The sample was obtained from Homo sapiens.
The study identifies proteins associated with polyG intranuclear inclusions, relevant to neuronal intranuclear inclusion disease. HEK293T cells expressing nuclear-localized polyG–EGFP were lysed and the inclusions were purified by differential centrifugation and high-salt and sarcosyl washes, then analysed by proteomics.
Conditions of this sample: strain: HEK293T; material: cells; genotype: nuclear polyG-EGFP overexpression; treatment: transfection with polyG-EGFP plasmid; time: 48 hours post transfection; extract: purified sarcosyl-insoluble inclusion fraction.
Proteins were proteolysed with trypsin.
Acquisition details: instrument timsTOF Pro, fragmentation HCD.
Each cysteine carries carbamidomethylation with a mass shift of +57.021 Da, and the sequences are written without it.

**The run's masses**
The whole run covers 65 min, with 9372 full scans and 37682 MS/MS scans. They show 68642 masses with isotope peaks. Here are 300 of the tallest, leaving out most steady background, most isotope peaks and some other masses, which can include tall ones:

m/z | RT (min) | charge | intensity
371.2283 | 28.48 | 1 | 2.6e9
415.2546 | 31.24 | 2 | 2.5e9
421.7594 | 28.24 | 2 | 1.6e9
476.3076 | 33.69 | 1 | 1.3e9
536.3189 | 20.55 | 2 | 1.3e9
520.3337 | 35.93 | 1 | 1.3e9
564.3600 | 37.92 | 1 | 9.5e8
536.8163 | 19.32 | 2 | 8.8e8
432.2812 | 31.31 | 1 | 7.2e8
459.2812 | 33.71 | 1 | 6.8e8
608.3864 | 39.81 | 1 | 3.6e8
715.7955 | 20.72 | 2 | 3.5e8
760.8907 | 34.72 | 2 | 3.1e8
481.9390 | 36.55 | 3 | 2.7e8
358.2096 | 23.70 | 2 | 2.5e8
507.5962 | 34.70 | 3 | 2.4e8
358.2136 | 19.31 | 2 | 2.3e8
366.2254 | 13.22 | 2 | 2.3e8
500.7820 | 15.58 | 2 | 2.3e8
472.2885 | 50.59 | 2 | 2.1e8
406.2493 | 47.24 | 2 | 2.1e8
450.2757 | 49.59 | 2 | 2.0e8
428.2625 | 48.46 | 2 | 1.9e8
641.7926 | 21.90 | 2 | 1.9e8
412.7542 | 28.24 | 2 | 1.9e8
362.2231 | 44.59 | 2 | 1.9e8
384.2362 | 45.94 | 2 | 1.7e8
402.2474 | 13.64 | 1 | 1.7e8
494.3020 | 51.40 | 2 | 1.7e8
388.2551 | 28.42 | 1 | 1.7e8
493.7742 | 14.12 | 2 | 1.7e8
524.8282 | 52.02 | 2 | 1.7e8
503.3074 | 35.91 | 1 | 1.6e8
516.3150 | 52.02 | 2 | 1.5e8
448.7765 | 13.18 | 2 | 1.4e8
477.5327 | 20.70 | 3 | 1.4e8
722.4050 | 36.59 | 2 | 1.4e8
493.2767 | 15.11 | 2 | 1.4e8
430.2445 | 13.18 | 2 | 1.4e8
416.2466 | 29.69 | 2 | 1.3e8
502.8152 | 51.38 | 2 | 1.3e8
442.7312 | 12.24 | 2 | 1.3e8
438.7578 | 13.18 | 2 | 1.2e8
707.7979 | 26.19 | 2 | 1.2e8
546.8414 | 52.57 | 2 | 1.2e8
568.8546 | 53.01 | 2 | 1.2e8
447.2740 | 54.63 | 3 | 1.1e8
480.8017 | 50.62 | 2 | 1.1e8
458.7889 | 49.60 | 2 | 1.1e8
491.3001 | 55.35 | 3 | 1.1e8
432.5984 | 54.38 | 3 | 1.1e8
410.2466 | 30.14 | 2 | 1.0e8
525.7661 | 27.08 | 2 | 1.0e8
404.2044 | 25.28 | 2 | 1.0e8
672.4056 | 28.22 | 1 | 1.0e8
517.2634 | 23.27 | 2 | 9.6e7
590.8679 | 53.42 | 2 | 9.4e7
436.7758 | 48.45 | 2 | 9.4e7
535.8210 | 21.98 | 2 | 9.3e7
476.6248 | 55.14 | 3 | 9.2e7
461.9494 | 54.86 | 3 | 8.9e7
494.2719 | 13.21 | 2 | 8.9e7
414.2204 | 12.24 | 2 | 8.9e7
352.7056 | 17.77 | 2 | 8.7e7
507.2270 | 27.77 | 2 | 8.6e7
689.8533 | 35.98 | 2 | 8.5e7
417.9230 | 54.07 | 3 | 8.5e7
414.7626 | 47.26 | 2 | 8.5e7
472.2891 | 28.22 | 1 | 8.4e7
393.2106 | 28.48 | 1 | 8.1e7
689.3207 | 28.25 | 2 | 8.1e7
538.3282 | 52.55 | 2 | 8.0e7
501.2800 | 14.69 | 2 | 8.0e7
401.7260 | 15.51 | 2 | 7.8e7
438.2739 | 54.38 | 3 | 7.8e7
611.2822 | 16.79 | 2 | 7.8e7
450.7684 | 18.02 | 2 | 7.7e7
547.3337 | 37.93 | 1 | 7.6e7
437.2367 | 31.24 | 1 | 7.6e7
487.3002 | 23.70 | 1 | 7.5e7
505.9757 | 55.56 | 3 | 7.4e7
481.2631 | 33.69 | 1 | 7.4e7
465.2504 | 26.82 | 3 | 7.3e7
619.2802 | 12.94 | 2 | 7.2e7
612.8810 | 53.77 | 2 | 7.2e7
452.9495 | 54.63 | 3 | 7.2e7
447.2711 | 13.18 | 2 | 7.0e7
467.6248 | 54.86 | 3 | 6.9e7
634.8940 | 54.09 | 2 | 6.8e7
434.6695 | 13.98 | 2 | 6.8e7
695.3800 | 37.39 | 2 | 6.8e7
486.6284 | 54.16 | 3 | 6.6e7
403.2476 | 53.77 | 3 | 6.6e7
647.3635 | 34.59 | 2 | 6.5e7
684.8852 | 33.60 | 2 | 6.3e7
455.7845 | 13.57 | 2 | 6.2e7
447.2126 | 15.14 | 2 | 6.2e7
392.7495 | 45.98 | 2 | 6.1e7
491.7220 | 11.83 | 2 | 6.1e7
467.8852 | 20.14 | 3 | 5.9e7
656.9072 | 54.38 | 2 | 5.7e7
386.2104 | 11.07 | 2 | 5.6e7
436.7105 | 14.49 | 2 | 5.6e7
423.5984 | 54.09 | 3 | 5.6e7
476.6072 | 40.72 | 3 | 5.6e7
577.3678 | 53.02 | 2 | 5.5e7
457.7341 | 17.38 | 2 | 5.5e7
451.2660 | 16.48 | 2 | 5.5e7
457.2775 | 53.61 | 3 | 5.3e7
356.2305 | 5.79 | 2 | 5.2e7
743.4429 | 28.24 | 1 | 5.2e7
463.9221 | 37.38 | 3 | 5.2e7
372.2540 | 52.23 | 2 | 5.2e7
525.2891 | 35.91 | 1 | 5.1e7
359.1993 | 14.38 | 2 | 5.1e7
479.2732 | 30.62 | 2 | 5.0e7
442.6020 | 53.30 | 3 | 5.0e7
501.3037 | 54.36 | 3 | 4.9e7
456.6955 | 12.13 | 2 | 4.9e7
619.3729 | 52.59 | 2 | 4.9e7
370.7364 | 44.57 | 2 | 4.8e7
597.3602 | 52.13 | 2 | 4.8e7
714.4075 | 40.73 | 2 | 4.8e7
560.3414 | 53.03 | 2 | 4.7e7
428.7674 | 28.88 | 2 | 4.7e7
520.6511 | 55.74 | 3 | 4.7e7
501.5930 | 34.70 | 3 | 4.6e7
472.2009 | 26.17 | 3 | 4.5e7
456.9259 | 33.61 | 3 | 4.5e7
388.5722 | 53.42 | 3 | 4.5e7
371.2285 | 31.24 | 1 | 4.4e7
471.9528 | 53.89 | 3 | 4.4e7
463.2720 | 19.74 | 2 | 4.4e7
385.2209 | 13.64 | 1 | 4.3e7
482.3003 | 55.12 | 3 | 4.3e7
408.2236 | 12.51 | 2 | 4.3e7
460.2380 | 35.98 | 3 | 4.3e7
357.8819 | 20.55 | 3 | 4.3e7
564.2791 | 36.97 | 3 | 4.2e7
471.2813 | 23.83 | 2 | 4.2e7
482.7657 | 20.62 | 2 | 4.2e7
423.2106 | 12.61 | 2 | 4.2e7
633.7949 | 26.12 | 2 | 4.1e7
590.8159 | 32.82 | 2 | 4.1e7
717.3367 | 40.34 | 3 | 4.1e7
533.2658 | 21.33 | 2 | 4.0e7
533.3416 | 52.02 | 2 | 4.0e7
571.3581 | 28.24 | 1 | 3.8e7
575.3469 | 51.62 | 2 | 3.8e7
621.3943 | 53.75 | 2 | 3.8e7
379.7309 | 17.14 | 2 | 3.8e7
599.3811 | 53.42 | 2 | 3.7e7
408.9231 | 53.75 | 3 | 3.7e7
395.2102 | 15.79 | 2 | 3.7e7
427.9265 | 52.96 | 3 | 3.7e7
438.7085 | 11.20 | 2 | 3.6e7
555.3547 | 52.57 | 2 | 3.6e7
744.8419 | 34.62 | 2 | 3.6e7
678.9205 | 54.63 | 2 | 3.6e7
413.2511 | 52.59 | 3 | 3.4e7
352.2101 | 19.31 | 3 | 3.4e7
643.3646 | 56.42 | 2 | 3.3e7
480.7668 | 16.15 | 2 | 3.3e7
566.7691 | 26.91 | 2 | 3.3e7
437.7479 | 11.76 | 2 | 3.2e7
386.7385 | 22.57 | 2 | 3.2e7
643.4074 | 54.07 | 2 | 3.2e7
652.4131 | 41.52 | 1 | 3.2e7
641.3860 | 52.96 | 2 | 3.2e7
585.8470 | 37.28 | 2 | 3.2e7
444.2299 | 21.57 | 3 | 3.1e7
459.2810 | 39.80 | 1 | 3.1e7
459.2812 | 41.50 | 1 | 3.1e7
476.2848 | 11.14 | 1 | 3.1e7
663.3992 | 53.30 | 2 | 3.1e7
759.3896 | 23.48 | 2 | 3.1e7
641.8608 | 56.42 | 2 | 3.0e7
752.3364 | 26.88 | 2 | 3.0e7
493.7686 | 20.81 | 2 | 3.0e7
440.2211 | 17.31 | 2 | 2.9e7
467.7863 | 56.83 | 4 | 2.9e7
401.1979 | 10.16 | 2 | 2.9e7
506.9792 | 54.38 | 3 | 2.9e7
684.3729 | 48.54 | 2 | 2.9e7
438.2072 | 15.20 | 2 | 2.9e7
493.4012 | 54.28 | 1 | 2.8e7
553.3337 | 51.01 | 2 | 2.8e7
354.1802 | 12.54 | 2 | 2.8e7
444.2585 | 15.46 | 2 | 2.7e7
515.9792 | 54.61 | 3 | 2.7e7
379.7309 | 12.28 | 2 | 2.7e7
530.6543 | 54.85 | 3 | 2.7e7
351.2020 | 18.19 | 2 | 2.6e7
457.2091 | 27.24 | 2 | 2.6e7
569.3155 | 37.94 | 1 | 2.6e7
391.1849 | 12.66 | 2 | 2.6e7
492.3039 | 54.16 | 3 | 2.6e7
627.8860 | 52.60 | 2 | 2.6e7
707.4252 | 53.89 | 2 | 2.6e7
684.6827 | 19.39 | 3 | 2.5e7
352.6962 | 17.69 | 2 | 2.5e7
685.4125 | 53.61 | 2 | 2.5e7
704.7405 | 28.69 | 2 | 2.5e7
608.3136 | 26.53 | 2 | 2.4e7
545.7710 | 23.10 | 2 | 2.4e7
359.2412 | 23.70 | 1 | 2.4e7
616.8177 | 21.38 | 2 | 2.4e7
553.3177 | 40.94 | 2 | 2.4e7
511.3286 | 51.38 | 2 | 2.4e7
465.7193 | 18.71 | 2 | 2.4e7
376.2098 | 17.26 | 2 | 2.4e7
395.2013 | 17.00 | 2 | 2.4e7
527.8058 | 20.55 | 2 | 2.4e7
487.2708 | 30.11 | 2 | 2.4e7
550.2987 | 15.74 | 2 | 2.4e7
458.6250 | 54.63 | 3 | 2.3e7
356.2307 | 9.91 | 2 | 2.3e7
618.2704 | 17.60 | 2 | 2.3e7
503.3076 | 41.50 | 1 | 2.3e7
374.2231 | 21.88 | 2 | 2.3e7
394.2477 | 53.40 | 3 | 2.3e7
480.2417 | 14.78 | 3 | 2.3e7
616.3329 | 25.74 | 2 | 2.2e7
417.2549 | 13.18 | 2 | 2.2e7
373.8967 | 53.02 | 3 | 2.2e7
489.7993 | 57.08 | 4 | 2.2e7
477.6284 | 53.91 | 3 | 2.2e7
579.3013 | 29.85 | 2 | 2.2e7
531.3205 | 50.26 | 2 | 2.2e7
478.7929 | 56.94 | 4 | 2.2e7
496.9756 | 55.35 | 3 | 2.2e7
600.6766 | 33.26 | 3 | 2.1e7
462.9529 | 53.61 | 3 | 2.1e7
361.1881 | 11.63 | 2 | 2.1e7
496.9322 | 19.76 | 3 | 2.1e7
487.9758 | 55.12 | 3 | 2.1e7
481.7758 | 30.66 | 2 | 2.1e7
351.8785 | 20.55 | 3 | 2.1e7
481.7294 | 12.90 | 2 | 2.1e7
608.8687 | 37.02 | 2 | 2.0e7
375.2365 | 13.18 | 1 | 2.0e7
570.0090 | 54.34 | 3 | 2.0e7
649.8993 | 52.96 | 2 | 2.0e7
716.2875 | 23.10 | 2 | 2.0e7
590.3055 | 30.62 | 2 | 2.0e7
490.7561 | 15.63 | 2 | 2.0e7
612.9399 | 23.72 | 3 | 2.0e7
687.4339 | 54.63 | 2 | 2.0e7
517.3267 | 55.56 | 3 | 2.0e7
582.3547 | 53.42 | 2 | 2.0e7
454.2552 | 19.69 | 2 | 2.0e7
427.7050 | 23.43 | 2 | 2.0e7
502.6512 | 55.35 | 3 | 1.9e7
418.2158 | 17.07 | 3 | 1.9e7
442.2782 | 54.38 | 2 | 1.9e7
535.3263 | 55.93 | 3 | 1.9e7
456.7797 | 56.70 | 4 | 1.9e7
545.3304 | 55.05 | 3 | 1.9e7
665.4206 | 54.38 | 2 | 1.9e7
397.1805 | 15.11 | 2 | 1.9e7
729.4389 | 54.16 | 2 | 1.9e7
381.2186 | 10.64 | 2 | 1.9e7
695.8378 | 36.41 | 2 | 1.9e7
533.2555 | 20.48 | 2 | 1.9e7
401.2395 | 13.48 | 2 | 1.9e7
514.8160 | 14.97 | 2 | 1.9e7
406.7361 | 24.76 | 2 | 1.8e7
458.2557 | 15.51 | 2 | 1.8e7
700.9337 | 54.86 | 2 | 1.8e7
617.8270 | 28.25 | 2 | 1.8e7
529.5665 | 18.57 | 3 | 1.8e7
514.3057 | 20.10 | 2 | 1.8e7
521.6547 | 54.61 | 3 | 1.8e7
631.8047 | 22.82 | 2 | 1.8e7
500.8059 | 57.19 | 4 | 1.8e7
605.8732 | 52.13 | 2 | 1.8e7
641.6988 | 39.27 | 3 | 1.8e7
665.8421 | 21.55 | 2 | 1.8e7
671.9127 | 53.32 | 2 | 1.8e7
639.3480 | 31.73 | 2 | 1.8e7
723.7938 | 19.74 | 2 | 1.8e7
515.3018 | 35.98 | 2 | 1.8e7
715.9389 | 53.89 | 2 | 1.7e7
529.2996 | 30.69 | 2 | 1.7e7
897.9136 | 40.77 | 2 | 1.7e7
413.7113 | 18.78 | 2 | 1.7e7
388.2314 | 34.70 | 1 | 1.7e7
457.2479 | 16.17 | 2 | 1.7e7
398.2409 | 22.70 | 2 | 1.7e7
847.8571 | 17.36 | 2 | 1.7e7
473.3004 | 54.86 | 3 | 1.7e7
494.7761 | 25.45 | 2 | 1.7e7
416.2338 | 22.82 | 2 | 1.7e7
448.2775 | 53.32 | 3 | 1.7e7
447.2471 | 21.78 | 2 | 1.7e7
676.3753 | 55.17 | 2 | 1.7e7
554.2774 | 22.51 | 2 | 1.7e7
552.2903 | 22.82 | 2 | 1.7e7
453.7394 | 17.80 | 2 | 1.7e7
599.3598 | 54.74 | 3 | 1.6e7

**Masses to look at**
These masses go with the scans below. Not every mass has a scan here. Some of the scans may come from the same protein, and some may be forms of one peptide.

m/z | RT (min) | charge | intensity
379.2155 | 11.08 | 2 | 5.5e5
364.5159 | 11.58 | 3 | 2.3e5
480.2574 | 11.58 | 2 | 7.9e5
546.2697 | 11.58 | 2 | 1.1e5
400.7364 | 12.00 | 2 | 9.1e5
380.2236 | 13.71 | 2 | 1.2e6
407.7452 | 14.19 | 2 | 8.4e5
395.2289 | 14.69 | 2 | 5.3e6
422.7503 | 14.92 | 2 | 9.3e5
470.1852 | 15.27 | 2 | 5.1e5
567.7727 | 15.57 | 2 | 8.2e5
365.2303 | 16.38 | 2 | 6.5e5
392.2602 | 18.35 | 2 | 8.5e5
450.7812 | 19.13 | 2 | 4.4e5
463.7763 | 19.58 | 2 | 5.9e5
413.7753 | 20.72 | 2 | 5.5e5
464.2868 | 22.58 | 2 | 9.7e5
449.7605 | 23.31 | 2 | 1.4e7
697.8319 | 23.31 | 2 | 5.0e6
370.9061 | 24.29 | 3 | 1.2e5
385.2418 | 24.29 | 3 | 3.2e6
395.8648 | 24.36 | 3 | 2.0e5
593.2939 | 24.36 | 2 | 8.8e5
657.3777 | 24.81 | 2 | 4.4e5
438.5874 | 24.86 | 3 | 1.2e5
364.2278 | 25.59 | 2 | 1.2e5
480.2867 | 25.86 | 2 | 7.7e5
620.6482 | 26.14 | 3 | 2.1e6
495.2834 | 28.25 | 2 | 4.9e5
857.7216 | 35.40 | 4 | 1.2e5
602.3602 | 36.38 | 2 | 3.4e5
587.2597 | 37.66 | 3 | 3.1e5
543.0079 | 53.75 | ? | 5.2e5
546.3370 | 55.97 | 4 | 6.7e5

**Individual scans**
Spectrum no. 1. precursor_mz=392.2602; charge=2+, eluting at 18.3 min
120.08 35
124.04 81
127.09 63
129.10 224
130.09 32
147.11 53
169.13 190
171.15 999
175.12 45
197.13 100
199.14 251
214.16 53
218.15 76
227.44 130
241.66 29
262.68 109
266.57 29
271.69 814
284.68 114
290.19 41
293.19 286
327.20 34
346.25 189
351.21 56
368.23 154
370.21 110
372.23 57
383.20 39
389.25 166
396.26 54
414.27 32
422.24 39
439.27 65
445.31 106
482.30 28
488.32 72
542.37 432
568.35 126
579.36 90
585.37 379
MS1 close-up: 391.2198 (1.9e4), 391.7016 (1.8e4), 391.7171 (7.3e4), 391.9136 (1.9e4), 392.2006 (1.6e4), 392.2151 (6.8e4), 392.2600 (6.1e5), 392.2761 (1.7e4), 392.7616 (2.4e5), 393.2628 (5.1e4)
Best candidate: VVPVK(carb)AK (prob. 90%)
Protein: Nucleolin (NCL, P19338)
Peak identities: 147.11 [y1], 218.15 [y2], 389.25 [y3], 488.32 [y4], 585.37 [y5], 293.19 [y5²⁺], 199.14 [b2], 129.10 [y1-H2O], 130.09 [y1-NH3], 372.23 [y3-NH3], 568.35 [y5-NH3], 284.68 [y5-NH3²⁺], 171.15 [a2], 169.13 [int. VP-CO], 197.13 [int. VP], 368.23 [int. PVK(carb)], 439.27 [int. PVK(carb)A]

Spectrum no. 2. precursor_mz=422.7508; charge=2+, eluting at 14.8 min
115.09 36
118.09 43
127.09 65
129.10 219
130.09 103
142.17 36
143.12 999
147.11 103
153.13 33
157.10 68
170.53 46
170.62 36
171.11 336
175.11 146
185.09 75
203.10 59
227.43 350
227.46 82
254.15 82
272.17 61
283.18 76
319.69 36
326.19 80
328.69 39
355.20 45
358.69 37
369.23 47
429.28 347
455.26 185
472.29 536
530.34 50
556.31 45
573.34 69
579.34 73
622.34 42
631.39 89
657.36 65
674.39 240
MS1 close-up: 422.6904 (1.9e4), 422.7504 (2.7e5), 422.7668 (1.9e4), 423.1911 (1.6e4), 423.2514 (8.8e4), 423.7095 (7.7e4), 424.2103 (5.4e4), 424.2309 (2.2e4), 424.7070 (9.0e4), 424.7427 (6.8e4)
Best candidate: AVTTPGK(carb)K (prob. 85%)
Protein: Nucleolin (NCL, P19338)
Peak identities: 147.11 [y1], 472.29 [y4], 573.34 [y5], 674.39 [y6], 171.11 [b2], 272.17 [b3], 129.10 [y1-H2O], 130.09 [y1-NH3], 455.26 [y4-NH3], 556.31 [y5-NH3], 657.36 [y6-NH3], 328.69 [y6-H2O²⁺], 254.15 [b3-H2O], 355.20 [b4-H2O], 143.12 [a2], 175.11 [int. TT-CO], 185.09 [int. TT-H2O], 203.10 [int. TT], 326.19 [int. PGK(carb)]

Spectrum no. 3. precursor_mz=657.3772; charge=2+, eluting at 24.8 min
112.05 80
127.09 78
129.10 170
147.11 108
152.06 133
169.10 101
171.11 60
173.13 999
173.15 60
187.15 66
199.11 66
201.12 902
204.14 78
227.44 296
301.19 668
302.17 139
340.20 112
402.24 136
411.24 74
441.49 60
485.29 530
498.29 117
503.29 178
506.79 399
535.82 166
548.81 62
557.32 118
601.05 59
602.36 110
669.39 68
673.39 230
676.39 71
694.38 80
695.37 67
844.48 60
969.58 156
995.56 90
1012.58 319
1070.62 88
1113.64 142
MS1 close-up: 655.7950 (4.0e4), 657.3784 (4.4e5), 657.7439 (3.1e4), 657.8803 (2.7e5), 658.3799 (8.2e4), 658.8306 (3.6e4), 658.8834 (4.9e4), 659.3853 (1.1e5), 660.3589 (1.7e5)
Best candidate: TVTPAK(carb)AVTTPGK (prob. 90%)
Protein: Nucleolin (NCL, P19338)
Peak identities: 147.11 [y1], 204.14 [y2], 301.19 [y3], 402.24 [y4], 503.29 [y5], 602.36 [y6], 673.39 [y7], 844.48 [y8], 1012.58 [y10], 506.79 [y10²⁺], 1113.64 [y11], 557.32 [y11²⁺], 201.12 [b2], 302.17 [b3], 129.10 [y1-H2O], 548.81 [y11-NH3²⁺], 694.38 [b7-H2O], 695.37 [b7-NH3], 995.56 [b10-H2O], 498.29 [b10-H2O²⁺], 173.13 [a2], 169.10 [int. PA], 171.11 [int. AV], 199.11 [int. TP], 340.20 [int. PAK(carb)], 411.24 [int. PAK(carb)A]

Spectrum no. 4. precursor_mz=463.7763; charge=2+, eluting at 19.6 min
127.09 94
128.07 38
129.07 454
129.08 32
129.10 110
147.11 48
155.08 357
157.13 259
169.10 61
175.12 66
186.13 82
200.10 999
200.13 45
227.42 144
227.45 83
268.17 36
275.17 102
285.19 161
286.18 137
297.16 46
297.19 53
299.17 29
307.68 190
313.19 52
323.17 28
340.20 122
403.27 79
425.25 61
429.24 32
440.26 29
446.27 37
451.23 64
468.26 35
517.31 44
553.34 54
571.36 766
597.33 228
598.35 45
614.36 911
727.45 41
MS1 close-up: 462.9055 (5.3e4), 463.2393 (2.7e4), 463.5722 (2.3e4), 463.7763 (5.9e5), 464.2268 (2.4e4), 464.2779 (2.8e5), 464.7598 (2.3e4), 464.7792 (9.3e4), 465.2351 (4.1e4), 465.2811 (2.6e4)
Best candidate: GAAIPAK(carb)GAK (prob. 90%)
Protein: Nucleolin (NCL, P19338)
Peak identities: 147.11 [y1], 275.17 [y3], 446.27 [y4], 517.31 [y5], 614.36 [y6], 307.68 [y6²⁺], 727.45 [y7], 129.07 [b2], 200.10 [b3], 313.19 [b4], 129.10 [y1-H2O], 429.24 [y4-NH3], 597.33 [y6-NH3], 299.17 [y6-NH3²⁺], 285.19 [a4], 169.10 [int. PA], 340.20 [int. PAK(carb)], 468.26 [int. PAK(carb)GA]

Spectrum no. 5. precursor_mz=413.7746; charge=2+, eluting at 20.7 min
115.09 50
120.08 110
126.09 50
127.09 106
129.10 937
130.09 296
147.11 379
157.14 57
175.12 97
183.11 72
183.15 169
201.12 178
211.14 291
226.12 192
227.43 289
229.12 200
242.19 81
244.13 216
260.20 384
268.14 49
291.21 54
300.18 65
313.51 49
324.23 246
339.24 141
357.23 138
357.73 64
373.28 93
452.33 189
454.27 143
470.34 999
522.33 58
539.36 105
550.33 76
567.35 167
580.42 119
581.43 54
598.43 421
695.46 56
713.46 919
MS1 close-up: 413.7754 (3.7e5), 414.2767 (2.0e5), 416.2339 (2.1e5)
Best candidate: IDKPILK (prob. 98%)
Protein: Large ribosomal subunit protein uL2 (RPL8, P62917) (or a close relative)
Peak identities: 147.11 [y1], 260.20 [y2], 373.28 [y3], 470.34 [y4], 598.43 [y5], 713.46 [y6], 357.23 [y6²⁺], 229.12 [b2], 454.27 [b4], 567.35 [b5], 129.10 [y1-H2O], 130.09 [y1-NH3], 242.19 [y2-H2O], 452.33 [y4-H2O], 291.21 [y5-NH3²⁺], 695.46 [y6-H2O], 550.33 [b5-NH3], 201.12 [a2], 539.36 [a5], 183.15 [int. PI-CO], 211.14 [int. PI], 244.13 [int. DK], 324.23 [int. PIL], 339.24 [int. KPI]

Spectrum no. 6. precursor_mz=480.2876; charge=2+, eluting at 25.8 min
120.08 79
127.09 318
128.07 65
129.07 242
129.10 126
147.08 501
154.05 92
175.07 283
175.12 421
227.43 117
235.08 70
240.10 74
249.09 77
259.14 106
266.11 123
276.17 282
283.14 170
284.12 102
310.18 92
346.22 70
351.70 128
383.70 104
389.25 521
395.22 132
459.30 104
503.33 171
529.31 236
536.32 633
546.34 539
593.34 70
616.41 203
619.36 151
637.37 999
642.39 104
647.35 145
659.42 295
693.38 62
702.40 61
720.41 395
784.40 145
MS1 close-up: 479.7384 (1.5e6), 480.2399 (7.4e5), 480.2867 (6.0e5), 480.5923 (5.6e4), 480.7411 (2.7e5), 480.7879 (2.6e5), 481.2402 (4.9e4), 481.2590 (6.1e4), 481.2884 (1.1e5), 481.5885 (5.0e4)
Best candidate: KSPTSLK(carb)R (prob. 85%) / K(carb)SPTSLKR (prob. 5%)
Same sequence; the site is what is uncertain.
Protein: G2 and S phase-expressed protein 1 (GTSE1, Q9NYZ3)
Peak identities under the best match: 175.12 [y1], 346.22 [y2], 459.30 [y3], 546.34 [y4], 529.31 [y4-NH3]

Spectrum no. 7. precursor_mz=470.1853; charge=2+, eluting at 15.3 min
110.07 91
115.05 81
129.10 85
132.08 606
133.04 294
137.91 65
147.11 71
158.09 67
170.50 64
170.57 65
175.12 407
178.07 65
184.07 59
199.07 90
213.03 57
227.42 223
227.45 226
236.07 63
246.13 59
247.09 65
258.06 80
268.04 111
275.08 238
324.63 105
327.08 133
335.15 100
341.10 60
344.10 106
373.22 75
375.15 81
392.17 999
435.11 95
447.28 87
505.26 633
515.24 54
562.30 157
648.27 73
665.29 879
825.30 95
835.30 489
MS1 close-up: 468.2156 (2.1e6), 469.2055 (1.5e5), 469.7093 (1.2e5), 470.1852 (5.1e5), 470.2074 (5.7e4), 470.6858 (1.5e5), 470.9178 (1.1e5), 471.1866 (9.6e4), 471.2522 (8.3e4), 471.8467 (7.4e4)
Best candidate: NCCIGCR (prob. 99%)
Protein: DNA polymerase delta catalytic subunit (POLD1, P28340)
Peak identities: 175.12 [y1], 335.15 [y2], 392.17 [y3], 505.26 [y4], 665.29 [y5], 825.30 [y6], 275.08 [b2], 435.11 [b3], 158.09 [y1-NH3], 375.15 [y3-NH3], 648.27 [y5-NH3], 324.63 [y5-NH3²⁺], 258.06 [b2-NH3], 247.09 [a2], 133.04 [imm. C(cam)]

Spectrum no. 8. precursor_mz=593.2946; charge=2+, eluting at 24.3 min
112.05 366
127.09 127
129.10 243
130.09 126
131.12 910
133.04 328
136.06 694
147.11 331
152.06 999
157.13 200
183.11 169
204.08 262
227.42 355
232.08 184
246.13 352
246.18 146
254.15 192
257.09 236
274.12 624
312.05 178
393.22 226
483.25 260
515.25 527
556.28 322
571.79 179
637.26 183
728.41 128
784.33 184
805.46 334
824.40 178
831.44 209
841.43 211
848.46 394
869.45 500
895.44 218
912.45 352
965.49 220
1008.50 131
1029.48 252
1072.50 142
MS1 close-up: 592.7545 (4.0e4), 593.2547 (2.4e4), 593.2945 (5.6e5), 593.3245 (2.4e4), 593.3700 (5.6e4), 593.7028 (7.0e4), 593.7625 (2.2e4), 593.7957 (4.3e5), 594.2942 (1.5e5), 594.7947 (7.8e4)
Best candidate: ICANK(carb)YM(ox)VK (prob. 90%)
Protein: Large ribosomal subunit protein uL16 (RPL10, P27635) (or a close relative)
Peak identities: 147.11 [y1], 246.18 [y2], 393.22 [y3], 556.28 [y4], 841.43 [y6], 912.45 [y7], 1072.50 [y8], 274.12 [b2], 129.10 [y1-H2O], 130.09 [y1-NH3], 824.40 [y6-NH3], 848.46 [y7-CH4SO], 895.44 [y7-NH3], 246.13 [a2], 133.04 [imm. C(cam)]

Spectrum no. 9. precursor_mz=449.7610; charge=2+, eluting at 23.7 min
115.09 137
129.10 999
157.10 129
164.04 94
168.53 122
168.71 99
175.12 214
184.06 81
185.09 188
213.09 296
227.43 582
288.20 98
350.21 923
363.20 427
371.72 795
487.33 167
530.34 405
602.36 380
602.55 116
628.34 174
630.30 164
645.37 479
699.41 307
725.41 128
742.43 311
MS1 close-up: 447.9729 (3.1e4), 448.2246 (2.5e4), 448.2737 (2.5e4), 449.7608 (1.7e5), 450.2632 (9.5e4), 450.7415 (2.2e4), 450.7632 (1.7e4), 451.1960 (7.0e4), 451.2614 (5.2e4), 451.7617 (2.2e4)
Best candidate: GVPDAK(carb)IR (prob. 85%)
Protein: Large ribosomal subunit protein uL16 (RPL10, P27635) (or a close relative)
Peak identities: 175.12 [y1], 288.20 [y2], 530.34 [y4], 645.37 [y5], 371.72 [y6²⁺], 157.10 [b2], 628.34 [y5-NH3], 363.20 [y6-NH3²⁺], 129.10 [a2], 185.09 [int. PD-CO], 213.09 [int. PD]

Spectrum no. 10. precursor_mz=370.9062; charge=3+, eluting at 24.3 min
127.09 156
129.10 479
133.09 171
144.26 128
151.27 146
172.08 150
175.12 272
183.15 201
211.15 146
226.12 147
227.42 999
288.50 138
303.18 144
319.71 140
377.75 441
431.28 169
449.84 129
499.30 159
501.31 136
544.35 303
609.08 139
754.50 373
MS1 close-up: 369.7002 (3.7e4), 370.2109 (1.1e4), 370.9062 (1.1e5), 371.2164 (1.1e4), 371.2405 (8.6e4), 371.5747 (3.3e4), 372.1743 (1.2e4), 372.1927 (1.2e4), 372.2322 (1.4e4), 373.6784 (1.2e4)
Best candidate: IDKPILKAGR (prob. 99%)
Protein: Large ribosomal subunit protein uL2 (RPL8, P62917)
Peak identities: 175.12 [y1], 303.18 [y3], 431.28 [y4], 754.50 [y7], 377.75 [y7²⁺]

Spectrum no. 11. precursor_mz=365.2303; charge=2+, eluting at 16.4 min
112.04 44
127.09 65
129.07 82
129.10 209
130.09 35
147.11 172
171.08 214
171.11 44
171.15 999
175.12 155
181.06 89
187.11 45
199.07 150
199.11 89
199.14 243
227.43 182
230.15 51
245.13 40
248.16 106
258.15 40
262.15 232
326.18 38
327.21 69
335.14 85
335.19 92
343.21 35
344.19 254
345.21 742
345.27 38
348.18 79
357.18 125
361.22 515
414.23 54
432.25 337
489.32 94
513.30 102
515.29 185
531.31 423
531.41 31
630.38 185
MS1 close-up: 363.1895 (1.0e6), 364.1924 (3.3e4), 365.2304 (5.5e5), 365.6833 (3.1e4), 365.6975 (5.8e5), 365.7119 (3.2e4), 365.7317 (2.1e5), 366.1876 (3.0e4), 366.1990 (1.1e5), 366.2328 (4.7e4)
Best candidate: VVVSPTK (prob. 99%)
Protein: Nucleolin (NCL, P19338)
Peak identities: 147.11 [y1], 248.16 [y2], 345.21 [y3], 432.25 [y4], 531.31 [y5], 630.38 [y6], 199.14 [b2], 129.10 [y1-H2O], 130.09 [y1-NH3], 230.15 [y2-H2O], 327.21 [y3-H2O], 414.23 [y4-H2O], 513.30 [y5-H2O], 171.15 [a2], 171.11 [int. PT-CO], 187.11 [int. VS], 199.11 [int. PT]

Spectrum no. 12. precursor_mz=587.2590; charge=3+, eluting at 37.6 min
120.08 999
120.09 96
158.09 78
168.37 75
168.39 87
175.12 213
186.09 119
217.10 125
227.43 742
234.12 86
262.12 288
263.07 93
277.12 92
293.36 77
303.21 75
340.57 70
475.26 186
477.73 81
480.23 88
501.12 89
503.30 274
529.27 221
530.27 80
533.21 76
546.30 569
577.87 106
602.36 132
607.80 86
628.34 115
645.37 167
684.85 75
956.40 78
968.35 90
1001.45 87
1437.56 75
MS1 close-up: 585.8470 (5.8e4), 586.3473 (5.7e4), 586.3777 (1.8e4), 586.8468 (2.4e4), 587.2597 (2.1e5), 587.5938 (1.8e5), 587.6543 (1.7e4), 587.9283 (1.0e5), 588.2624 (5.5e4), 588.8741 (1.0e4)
Best candidate: FNADEFEDM(ox)VAEK(carb)R (prob. 40%)
Protein: Large ribosomal subunit protein uL16 (RPL10, P27635), if the peptide is right
Peak identities: 175.12 [y1], 475.26 [y3], 546.30 [y4], 645.37 [y5], 262.12 [b2], 158.09 [y1-NH3], 529.27 [y4-NH3], 234.12 [a2], 186.09 [int. NA], 263.07 [int. DM(ox)], 277.12 [int. EF], 120.08 [imm. F]

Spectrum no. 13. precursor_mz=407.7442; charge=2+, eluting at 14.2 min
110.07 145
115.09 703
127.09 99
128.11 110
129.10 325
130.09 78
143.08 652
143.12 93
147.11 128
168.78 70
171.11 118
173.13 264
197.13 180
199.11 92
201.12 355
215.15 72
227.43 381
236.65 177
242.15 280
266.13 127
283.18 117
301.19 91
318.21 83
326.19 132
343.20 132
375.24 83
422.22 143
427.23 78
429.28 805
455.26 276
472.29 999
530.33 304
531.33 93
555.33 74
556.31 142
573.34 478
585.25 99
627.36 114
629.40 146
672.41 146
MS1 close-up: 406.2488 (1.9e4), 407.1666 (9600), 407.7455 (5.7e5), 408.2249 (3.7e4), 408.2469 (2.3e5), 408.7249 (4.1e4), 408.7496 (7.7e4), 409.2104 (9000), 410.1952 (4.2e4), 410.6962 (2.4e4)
Best candidate: AAVTPGK(carb)K (prob. 90%)
Protein: Nucleolin (NCL, P19338)
Peak identities: 147.11 [y1], 318.21 [y2], 375.24 [y3], 472.29 [y4], 236.65 [y4²⁺], 573.34 [y5], 672.41 [y6], 143.08 [b2], 242.15 [b3], 343.20 [b4], 129.10 [y1-H2O], 130.09 [y1-NH3], 301.19 [y2-NH3], 455.26 [y4-NH3], 555.33 [y5-H2O], 556.31 [y5-NH3], 115.09 [a2], 143.12 [int. AV-CO], 171.11 [int. AV], 173.13 [int. VT-CO], 199.11 [int. TP], 201.12 [int. VT], 326.19 [int. PGK(carb)], 427.23 [int. TPGK(carb)]

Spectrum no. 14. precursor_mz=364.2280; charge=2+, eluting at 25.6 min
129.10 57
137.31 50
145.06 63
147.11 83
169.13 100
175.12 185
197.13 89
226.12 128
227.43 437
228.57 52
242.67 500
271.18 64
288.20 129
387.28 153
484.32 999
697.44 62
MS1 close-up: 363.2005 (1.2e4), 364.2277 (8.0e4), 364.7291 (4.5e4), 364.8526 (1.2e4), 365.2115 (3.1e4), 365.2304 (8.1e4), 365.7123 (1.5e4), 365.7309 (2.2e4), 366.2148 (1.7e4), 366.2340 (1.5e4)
Best candidate: GSVPVLR (prob. 99%)
Protein: DNA polymerase delta catalytic subunit (POLD1, P28340)
Peak identities: 175.12 [y1], 288.20 [y2], 387.28 [y3], 484.32 [y4], 242.67 [y4²⁺], 145.06 [b2], 271.18 [y2-NH3], 226.12 [b3-H2O], 169.13 [int. VP-CO], 197.13 [int. VP]

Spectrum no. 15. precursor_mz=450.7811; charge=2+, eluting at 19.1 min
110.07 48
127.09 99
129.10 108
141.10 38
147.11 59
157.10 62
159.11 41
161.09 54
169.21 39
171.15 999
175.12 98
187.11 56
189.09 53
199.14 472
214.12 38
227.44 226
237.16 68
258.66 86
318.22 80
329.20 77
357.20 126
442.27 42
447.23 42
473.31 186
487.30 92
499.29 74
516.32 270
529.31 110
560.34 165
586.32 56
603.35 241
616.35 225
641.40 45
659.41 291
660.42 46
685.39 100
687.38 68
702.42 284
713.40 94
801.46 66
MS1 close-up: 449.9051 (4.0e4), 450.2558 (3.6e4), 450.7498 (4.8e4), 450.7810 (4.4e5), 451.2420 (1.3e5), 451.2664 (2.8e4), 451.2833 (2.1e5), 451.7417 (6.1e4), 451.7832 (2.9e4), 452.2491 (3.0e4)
Against scan 11, this peptide measures about 171.10 Da heavier. Shared peaks include that scan's b2 and y1. Moved by the same mass: that scan's y3 to 516.32 (y4 here), y4 to 603.35 (y5 here), y5 to 702.42 (y6 here).
Best candidate: VVVSPTK(carb)K (prob. 90%)
Protein: Nucleolin (NCL, P19338)
Peak identities: 147.11 [y1], 318.22 [y2], 516.32 [y4], 258.66 [y4²⁺], 603.35 [y5], 702.42 [y6], 199.14 [b2], 129.10 [y1-H2O], 499.29 [y4-NH3], 586.32 [y5-NH3], 685.39 [y6-NH3], 171.15 [a2], 442.27 [parent-NH3²⁺], 159.11 [int. VS-CO], 187.11 [int. VS]

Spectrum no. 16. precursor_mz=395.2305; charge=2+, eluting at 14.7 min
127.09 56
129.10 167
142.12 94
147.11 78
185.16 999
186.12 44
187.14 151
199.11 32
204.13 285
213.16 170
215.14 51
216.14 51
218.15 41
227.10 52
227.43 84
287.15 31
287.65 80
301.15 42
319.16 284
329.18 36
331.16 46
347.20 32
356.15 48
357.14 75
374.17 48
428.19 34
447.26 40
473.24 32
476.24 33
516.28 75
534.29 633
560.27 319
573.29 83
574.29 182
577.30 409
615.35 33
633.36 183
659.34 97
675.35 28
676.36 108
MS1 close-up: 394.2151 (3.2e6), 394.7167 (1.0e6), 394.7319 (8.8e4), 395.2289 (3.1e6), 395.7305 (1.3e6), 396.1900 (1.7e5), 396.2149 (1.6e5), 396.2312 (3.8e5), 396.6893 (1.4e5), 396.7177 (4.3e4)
Best candidate: LVSK(carb)DGK (prob. 65%) / (carb)-LVSKDGK (prob. 25%)
Same sequence; the site is what is uncertain.
Protein: Nucleolin (NCL, P19338)
Peak identities under the best match: 147.11 [y1], 204.13 [y2], 319.16 [y3], 577.30 [y5], 676.36 [y6], 213.16 [b2], 129.10 [y1-H2O], 186.12 [y2-H2O], 301.15 [y3-H2O], 473.24 [y4-NH3], 560.27 [y5-NH3], 659.34 [y6-NH3], 185.16 [a2], 374.17 [int. SK(carb)D]

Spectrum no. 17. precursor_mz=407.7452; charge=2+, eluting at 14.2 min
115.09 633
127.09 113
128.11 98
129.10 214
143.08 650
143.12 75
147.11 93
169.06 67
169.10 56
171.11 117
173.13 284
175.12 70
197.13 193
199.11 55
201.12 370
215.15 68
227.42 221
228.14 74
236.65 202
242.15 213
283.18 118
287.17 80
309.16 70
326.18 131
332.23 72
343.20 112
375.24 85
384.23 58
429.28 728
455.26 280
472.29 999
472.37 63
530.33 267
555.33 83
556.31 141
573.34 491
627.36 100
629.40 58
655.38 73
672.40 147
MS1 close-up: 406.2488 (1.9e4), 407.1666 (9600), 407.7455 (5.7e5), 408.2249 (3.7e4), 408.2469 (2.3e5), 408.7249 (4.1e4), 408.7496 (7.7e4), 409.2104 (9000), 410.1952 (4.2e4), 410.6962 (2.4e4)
Same precursor as scan 13 and at about the same time. Shared peaks include that scan's b3, b4, y1, y3, y4, y4²⁺, y5 and y6.
Best candidate: AAVTPGK(carb)K (prob. 85%)
Protein: Nucleolin (NCL, P19338)
Peak identities: 147.11 [y1], 375.24 [y3], 472.29 [y4], 236.65 [y4²⁺], 573.34 [y5], 287.17 [y5²⁺], 672.40 [y6], 143.08 [b2], 242.15 [b3], 343.20 [b4], 129.10 [y1-H2O], 455.26 [y4-NH3], 228.14 [y4-NH3²⁺], 555.33 [y5-H2O], 556.31 [y5-NH3], 655.38 [y6-NH3], 115.09 [a2], 143.12 [int. AV-CO], 171.11 [int. AV], 173.13 [int. VT-CO], 199.11 [int. TP], 201.12 [int. VT], 326.18 [int. PGK(carb)]

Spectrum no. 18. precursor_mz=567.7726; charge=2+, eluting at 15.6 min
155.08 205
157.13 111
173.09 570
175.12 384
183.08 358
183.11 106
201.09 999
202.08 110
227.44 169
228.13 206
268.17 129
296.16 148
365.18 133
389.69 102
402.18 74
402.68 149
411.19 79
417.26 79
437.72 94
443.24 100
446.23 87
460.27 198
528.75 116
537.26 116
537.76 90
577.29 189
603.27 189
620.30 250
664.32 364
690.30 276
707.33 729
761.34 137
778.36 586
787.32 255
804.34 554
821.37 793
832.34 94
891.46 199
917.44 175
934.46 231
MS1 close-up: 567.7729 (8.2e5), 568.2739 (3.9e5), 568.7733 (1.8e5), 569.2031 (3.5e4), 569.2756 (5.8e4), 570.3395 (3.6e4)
Best candidate: EALNSCNK(carb)R (prob. 90%)
Protein: Nucleolin (NCL, P19338)
Peak identities: 175.12 [y1], 460.27 [y3], 620.30 [y4], 707.33 [y5], 821.37 [y6], 411.19 [y6²⁺], 934.46 [y7], 201.09 [b2], 443.24 [y3-NH3], 603.27 [y4-NH3], 690.30 [y5-NH3], 804.34 [y6-NH3], 402.18 [y6-H2O²⁺], 402.68 [y6-NH3²⁺], 917.44 [y7-NH3], 183.08 [b2-H2O], 296.16 [b3-H2O], 173.09 [a2], 202.08 [int. NS], 228.13 [int. LN]

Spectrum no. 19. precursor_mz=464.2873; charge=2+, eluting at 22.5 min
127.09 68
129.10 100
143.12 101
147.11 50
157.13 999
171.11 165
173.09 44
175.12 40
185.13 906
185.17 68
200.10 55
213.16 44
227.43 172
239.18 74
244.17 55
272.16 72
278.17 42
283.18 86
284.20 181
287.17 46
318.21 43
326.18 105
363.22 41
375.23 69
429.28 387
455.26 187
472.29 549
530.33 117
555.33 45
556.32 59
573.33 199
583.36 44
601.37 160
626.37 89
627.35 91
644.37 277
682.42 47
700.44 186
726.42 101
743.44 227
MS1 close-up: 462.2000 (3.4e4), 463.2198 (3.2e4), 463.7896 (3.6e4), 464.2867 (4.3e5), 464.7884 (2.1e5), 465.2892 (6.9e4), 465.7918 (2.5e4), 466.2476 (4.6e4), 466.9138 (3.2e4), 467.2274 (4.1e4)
Best candidate: ALVATPGK(carb)K (prob. 90%)
Protein: Nucleolin (NCL, P19338)
Peak identities: 147.11 [y1], 318.21 [y2], 375.23 [y3], 472.29 [y4], 573.33 [y5], 287.17 [y5²⁺], 644.37 [y6], 743.44 [y7], 185.13 [b2], 284.20 [b3], 129.10 [y1-H2O], 455.26 [y4-NH3], 555.33 [y5-H2O], 556.32 [y5-NH3], 278.17 [y5-H2O²⁺], 626.37 [y6-H2O], 627.35 [y6-NH3], 726.42 [y7-NH3], 363.22 [y7-H2O²⁺], 157.13 [a2], 143.12 [int. VA-CO], 171.11 [int. VA], 173.09 [int. AT], 272.16 [int. VAT], 326.18 [int. PGK(carb)]

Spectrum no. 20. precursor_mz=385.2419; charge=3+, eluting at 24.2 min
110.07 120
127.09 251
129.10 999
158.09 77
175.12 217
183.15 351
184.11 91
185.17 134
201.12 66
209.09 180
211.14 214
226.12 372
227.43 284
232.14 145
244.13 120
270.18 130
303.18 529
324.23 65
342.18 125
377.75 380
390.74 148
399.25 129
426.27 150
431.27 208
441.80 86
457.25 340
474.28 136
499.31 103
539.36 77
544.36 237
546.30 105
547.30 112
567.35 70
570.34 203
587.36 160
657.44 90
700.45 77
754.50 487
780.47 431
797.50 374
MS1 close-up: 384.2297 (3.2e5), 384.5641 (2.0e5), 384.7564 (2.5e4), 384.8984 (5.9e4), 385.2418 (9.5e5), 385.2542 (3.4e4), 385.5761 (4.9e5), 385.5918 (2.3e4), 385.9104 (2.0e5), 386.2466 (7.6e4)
Against scan 10, this peptide measures about 43.01 Da heavier. The peaks in common include scan 10's y1 and y3. Shifted by that mass, divided by the ion's charge: scan 10's y4 to 474.28, y7 to 797.50, y7²⁺ to 399.25.
Best candidate: IDKPILK(carb)AGR (prob. 65%) / (carb)-IDKPILKAGR (prob. 20%)
Same sequence; the site is what is uncertain.
Protein: Large ribosomal subunit protein uL2 (RPL8, P62917)
Peak identities under the best match: 175.12 [y1], 232.14 [y2], 303.18 [y3], 474.28 [y4], 587.36 [y5], 700.45 [y6], 797.50 [y7], 399.25 [y7²⁺], 567.35 [b5], 426.27 [b7²⁺], 158.09 [y1-NH3], 457.25 [y4-NH3], 570.34 [y5-NH3], 780.47 [y7-NH3], 390.74 [y7-NH3²⁺], 201.12 [a2], 324.23 [int. PIL]

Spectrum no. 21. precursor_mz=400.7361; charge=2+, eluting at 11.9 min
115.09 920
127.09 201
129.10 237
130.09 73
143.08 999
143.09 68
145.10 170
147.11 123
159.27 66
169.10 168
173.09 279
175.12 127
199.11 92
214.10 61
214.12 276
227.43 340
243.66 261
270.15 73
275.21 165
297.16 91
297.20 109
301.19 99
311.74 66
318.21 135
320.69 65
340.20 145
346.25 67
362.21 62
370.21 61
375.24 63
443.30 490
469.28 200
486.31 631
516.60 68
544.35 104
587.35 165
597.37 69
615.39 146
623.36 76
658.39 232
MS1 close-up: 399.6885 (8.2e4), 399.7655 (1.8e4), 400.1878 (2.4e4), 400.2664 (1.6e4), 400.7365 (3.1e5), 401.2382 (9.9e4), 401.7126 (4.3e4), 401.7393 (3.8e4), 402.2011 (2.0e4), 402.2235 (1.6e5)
Best candidate: AAATPAK(carb)K (prob. 85%)
Protein: Nucleolin (NCL, P19338)
Peak identities: 147.11 [y1], 318.21 [y2], 486.31 [y4], 243.66 [y4²⁺], 587.35 [y5], 658.39 [y6], 143.08 [b2], 214.12 [b3], 129.10 [y1-H2O], 130.09 [y1-NH3], 301.19 [y2-NH3], 469.28 [y4-NH3], 320.69 [y6-H2O²⁺], 297.16 [b4-H2O], 115.09 [a2], 145.10 [int. AT-CO], 169.10 [int. PA], 173.09 [int. AT], 199.11 [int. TP], 270.15 [int. ATP], 340.20 [int. PAK(carb)]

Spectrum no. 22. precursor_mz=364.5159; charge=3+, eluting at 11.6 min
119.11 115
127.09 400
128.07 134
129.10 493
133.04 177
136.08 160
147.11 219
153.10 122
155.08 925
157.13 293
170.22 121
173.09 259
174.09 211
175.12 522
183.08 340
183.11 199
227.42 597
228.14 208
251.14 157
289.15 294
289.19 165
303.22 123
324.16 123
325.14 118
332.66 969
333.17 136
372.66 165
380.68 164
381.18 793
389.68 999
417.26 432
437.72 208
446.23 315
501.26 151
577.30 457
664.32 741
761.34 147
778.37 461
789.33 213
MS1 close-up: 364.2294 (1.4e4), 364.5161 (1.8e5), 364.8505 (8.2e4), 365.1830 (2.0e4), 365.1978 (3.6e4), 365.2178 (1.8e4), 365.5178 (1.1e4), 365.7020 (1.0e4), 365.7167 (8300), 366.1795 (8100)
Against scan 18, the neutral mass is about 43.00 Da lighter. The peaks in common include scan 18's y1. Shifted by that mass, divided by the ion's charge: that scan's y3 to 417.26, y4 to 577.30, y5 to 664.32, y6 to 778.37, y6²⁺ to 389.68.
Best candidate: EALNSCNKR (prob. 99%)
Protein: Nucleolin (NCL, P19338)
Peak identities: 175.12 [y1], 303.22 [y2], 417.26 [y3], 577.30 [y4], 289.15 [y4²⁺], 664.32 [y5], 332.66 [y5²⁺], 778.37 [y6], 389.68 [y6²⁺], 446.23 [y7²⁺], 789.33 [b7], 761.34 [y6-NH3], 380.68 [y6-H2O²⁺], 381.18 [y6-NH3²⁺], 437.72 [y7-NH3²⁺], 183.08 [b2-H2O], 173.09 [a2], 228.14 [int. LN], 133.04 [imm. C(cam)]

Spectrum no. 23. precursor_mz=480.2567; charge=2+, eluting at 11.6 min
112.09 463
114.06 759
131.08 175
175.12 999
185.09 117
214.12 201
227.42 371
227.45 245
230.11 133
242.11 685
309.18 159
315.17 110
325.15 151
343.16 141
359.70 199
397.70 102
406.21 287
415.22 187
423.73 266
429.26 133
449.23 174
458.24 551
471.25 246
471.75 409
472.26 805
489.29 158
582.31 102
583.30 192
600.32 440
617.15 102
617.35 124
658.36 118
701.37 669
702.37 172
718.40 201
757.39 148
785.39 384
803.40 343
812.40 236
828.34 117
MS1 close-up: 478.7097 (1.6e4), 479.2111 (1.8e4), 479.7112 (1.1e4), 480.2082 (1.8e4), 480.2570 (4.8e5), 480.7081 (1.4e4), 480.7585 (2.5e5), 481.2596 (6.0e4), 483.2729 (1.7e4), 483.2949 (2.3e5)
Best candidate: (ac)-AQTQGTRR (prob. 99%)
Protein: Histone deacetylase 1 (HDAC1, Q13547)
Peak identities: 175.12 [y1], 489.29 [y4], 617.35 [y5], 309.18 [y5²⁺], 718.40 [y6], 359.70 [y6²⁺], 423.73 [y7²⁺], 114.06 [b1], 242.11 [b2], 343.16 [b3], 785.39 [b7], 472.26 [y4-NH3], 600.32 [y5-NH3], 701.37 [y6-NH3], 415.22 [y7-NH3²⁺], 325.15 [b3-H2O], 214.12 [a2], 315.17 [a3], 757.39 [a7], 471.25 [parent-H2O²⁺], 471.75 [parent-NH3²⁺], 230.11 [int. QT], 112.09 [imm. R-NH3]

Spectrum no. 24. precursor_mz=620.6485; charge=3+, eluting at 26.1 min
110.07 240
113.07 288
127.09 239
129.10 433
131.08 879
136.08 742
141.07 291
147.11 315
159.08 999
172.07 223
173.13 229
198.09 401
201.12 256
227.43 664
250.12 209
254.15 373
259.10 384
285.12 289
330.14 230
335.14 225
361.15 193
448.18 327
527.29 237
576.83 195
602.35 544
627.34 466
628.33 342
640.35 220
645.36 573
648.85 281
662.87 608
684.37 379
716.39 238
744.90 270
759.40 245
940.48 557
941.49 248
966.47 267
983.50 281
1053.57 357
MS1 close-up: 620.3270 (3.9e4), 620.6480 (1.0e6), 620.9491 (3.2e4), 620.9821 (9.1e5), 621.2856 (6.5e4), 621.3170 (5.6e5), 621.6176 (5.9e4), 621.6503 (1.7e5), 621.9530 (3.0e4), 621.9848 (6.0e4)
Best candidate: no confident match

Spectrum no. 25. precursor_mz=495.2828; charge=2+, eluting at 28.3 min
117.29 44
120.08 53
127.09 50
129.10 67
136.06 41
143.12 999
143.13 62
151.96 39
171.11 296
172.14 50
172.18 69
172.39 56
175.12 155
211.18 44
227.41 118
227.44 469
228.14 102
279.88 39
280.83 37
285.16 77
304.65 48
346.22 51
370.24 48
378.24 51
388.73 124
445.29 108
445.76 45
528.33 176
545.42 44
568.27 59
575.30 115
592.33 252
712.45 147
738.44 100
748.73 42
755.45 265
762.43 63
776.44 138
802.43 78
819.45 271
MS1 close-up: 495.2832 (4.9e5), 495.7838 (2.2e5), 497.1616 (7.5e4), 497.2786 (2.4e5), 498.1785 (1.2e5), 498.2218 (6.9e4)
Best candidate: GLGGIM(ox)VK(carb)R (prob. 90%)
Protein: Metastasis-associated protein MTA2 (MTA2, O94776)
Peak identities: 175.12 [y1], 346.22 [y2], 445.29 [y3], 592.33 [y4], 762.43 [y6], 819.45 [y7], 171.11 [b2], 228.14 [b3], 285.16 [b4], 528.33 [y4-CH4SO], 575.30 [y4-NH3], 755.45 [y7-CH4SO], 802.43 [y7-NH3], 143.12 [a2]

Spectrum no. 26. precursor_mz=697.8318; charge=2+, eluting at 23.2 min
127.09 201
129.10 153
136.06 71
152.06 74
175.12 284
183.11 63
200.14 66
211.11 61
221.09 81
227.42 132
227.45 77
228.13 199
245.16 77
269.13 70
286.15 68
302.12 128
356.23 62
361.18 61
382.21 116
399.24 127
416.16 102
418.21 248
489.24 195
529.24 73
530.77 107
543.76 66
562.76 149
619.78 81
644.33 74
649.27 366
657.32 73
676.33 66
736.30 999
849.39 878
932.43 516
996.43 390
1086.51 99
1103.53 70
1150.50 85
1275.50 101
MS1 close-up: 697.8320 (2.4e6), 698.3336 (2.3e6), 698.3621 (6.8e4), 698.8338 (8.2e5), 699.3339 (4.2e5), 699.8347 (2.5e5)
Best candidate: INK(carb)M(ox)LSCAGADR (prob. 85%)
Protein: Large ribosomal subunit protein uL16 (RPL10, P27635) (or a close relative)
Peak identities: 175.12 [y1], 361.18 [y3], 418.21 [y4], 489.24 [y5], 649.27 [y6], 736.30 [y7], 849.39 [y8], 996.43 [y9], 228.13 [b2], 399.24 [b3], 932.43 [y9-CH4SO], 1103.53 [y10-CH4SO], 1150.50 [y10-NH3], 211.11 [b2-NH3], 382.21 [b3-NH3], 529.24 [b4-NH3], 200.14 [a2], 286.15 [int. NK(carb)]

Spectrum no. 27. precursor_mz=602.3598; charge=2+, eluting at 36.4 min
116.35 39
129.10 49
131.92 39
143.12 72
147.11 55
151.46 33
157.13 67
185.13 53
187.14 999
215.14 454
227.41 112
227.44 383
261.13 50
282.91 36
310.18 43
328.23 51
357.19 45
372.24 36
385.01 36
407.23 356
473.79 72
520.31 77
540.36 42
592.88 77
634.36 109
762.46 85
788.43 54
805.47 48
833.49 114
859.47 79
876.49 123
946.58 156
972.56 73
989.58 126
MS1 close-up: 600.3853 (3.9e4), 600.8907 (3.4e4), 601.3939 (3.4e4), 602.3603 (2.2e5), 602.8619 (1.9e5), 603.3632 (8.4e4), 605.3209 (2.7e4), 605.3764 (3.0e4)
Best candidate: TLLAK(carb)NLPYK (prob. 90%)
Protein: Nucleolin (NCL, P19338)
Peak identities: 147.11 [y1], 310.18 [y2], 407.23 [y3], 520.31 [y4], 634.36 [y5], 876.49 [y7], 989.58 [y8], 215.14 [b2], 328.23 [b3], 129.10 [y1-H2O], 788.43 [y6-NH3], 859.47 [y7-NH3], 972.56 [y8-NH3], 187.14 [a2], 157.13 [int. LA-CO], 185.13 [int. LA], 261.13 [int. PY]

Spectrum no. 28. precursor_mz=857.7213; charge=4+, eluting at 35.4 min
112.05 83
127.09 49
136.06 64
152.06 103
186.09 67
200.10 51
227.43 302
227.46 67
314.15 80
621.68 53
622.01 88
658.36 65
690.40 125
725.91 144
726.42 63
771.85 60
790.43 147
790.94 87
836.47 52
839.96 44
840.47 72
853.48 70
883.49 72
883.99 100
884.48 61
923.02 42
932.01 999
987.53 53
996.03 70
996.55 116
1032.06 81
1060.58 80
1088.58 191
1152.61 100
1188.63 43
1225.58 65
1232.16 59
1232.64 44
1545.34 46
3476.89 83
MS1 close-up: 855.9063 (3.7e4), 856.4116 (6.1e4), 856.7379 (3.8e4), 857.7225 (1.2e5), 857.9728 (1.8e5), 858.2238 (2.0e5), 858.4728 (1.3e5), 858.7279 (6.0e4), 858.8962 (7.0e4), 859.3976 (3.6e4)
Best candidate: K(carb)ILAAQGQLSAQGGAQPSVEAPAAPRPTATQLTR (prob. 40%)
Protein: Mitochondrial glutamate carrier 1 (SLC25A22, Q9H936), if the peptide is right
Peak identities: 690.40 [y13²⁺], 725.91 [y14²⁺], 790.43 [y15²⁺], 839.96 [y16²⁺], 883.49 [y17²⁺], 932.01 [y18²⁺], 621.68 [y18³⁺], 996.03 [y19²⁺], 1088.58 [y22²⁺], 1152.61 [y23²⁺], 853.48 [b8], 923.02 [y18-H2O²⁺], 987.53 [y19-NH3²⁺], 836.47 [b8-NH3], 186.09 [int. QG], 200.10 [int. AQ], 314.15 [int. QGQ], 622.01 [y18³⁺ iso1], 883.99 [y17²⁺ iso1]

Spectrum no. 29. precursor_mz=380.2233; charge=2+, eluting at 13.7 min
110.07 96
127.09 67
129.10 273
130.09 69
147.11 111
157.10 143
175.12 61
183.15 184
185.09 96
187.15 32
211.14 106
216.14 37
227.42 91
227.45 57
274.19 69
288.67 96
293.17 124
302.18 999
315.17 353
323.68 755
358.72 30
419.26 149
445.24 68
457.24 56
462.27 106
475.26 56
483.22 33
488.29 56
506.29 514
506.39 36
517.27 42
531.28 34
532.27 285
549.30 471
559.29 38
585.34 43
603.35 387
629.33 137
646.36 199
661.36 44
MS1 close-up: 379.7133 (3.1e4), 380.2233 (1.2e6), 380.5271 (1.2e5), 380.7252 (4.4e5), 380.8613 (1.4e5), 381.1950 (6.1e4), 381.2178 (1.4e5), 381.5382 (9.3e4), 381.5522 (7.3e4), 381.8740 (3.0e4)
Best candidate: LPSGSK(carb)K (prob. 80%)
Protein: Large ribosomal subunit protein uL2 (RPL8, P62917), if the peptide is right
Peak identities: 147.11 [y1], 462.27 [y4], 549.30 [y5], 646.36 [y6], 323.68 [y6²⁺], 211.14 [b2], 129.10 [y1-H2O], 130.09 [y1-NH3], 445.24 [y4-NH3], 531.28 [y5-H2O], 532.27 [y5-NH3], 629.33 [y6-NH3], 315.17 [y6-NH3²⁺], 183.15 [a2], 157.10 [int. PS-CO], 185.09 [int. PS]

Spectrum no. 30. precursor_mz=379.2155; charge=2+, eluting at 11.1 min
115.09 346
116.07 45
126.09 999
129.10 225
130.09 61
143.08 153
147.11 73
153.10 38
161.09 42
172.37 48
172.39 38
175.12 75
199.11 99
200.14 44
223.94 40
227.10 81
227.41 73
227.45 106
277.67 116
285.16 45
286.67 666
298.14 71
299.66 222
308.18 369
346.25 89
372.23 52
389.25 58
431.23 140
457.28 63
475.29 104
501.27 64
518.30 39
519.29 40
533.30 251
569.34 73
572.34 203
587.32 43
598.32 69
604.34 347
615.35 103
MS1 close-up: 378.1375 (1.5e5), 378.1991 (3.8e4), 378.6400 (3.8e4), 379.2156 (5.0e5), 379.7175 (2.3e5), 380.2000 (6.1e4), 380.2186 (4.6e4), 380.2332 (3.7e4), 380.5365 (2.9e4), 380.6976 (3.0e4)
Best candidate: AAPEAK(carb)K (prob. 80%)
Protein: Nucleolin (NCL, P19338), if the peptide is right
Peak identities: 147.11 [y1], 389.25 [y3], 518.30 [y4], 615.35 [y5], 308.18 [y5²⁺], 143.08 [b2], 129.10 [y1-H2O], 130.09 [y1-NH3], 372.23 [y3-NH3], 501.27 [y4-NH3], 598.32 [y5-NH3], 299.66 [y5-NH3²⁺], 115.09 [a2], 298.14 [int. APE]

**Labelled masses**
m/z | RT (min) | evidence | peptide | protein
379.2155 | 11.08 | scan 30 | AAPEAK(carb)K (uncertain) | NCL, if the peptide is right
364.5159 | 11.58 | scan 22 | EALNSCNKR | NCL
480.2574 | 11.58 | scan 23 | (ac)-AQTQGTRR | HDAC1
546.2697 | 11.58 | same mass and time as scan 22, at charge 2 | EALNSCNKR | NCL
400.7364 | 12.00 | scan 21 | AAATPAK(carb)K | NCL
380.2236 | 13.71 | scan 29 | LPSGSK(carb)K (uncertain) | RPL8, if the peptide is right
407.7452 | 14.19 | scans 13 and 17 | AAVTPGK(carb)K | NCL
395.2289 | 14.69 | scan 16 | LVSK(carb)DGK (site uncertain) | NCL
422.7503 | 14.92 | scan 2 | AVTTPGK(carb)K | NCL
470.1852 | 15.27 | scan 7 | NCCIGCR | POLD1
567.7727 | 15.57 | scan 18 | EALNSCNK(carb)R | NCL
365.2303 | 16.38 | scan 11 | VVVSPTK | NCL
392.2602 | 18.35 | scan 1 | VVPVK(carb)AK | NCL
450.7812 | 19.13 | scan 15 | VVVSPTK(carb)K | NCL
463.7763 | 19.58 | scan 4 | GAAIPAK(carb)GAK | NCL
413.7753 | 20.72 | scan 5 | IDKPILK | RPL8 (or a close relative)
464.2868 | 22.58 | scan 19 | ALVATPGK(carb)K | NCL
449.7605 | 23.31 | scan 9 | GVPDAK(carb)IR | RPL10 (or a close relative)
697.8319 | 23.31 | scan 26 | INK(carb)M(ox)LSCAGADR | RPL10 (or a close relative)
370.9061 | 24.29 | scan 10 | IDKPILKAGR | RPL8
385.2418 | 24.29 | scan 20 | IDKPILK(carb)AGR (site uncertain) | RPL8
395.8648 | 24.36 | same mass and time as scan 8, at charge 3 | ICANK(carb)YM(ox)VK | RPL10 (or a close relative)
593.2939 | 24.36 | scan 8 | ICANK(carb)YM(ox)VK | RPL10 (or a close relative)
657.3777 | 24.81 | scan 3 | TVTPAK(carb)AVTTPGK | NCL
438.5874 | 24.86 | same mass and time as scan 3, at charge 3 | TVTPAK(carb)AVTTPGK | NCL
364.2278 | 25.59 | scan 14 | GSVPVLR | POLD1
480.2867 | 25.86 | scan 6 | KSPTSLK(carb)R (site uncertain) | GTSE1
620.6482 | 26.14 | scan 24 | no label | -
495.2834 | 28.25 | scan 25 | GLGGIM(ox)VK(carb)R | MTA2
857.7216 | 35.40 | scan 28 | K(carb)ILAAQGQLSAQGGAQPSVEAPAAPRPTATQLTR (only a guess) | SLC25A22, if the peptide is right
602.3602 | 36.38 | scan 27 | TLLAK(carb)NLPYK | NCL
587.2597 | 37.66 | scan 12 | FNADEFEDM(ox)VAEK(carb)R (only a guess) | RPL10, if the peptide is right
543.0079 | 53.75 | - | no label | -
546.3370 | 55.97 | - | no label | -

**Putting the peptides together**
- Scans 1, 2, 3, 4, 11, 13, 15, 16, 17, 18, 19, 21, 22 and 27: 12 peptides of Nucleolin (NCL, P19338). These scans cover residues 64-71, 81-110, 117-135, 224-230, 394-403, 421-427 and 538-546 of its 710 residues. Scan 30 may belong here too.
- Scans 5, 10 and 20: 2 peptides of Large ribosomal subunit protein uL2 (RPL8, P62917). These scans cover residues 175-184 of its 257 residues. 1 of the peptides could also come from a close relative. Scan 29 may belong here too.
- Scans 7 and 14: 2 peptides of DNA polymerase delta catalytic subunit (POLD1, P28340). These scans cover residues 120-126 and 1010-1016 of its 1107 residues.
- Scans 8, 9 and 26: 3 peptides of Large ribosomal subunit protein uL16 (RPL10, P27635). These scans cover residues 25-32, 70-78 and 99-110 of its 214 residues. Each could also come from a close relative. Scan 12 may belong here too.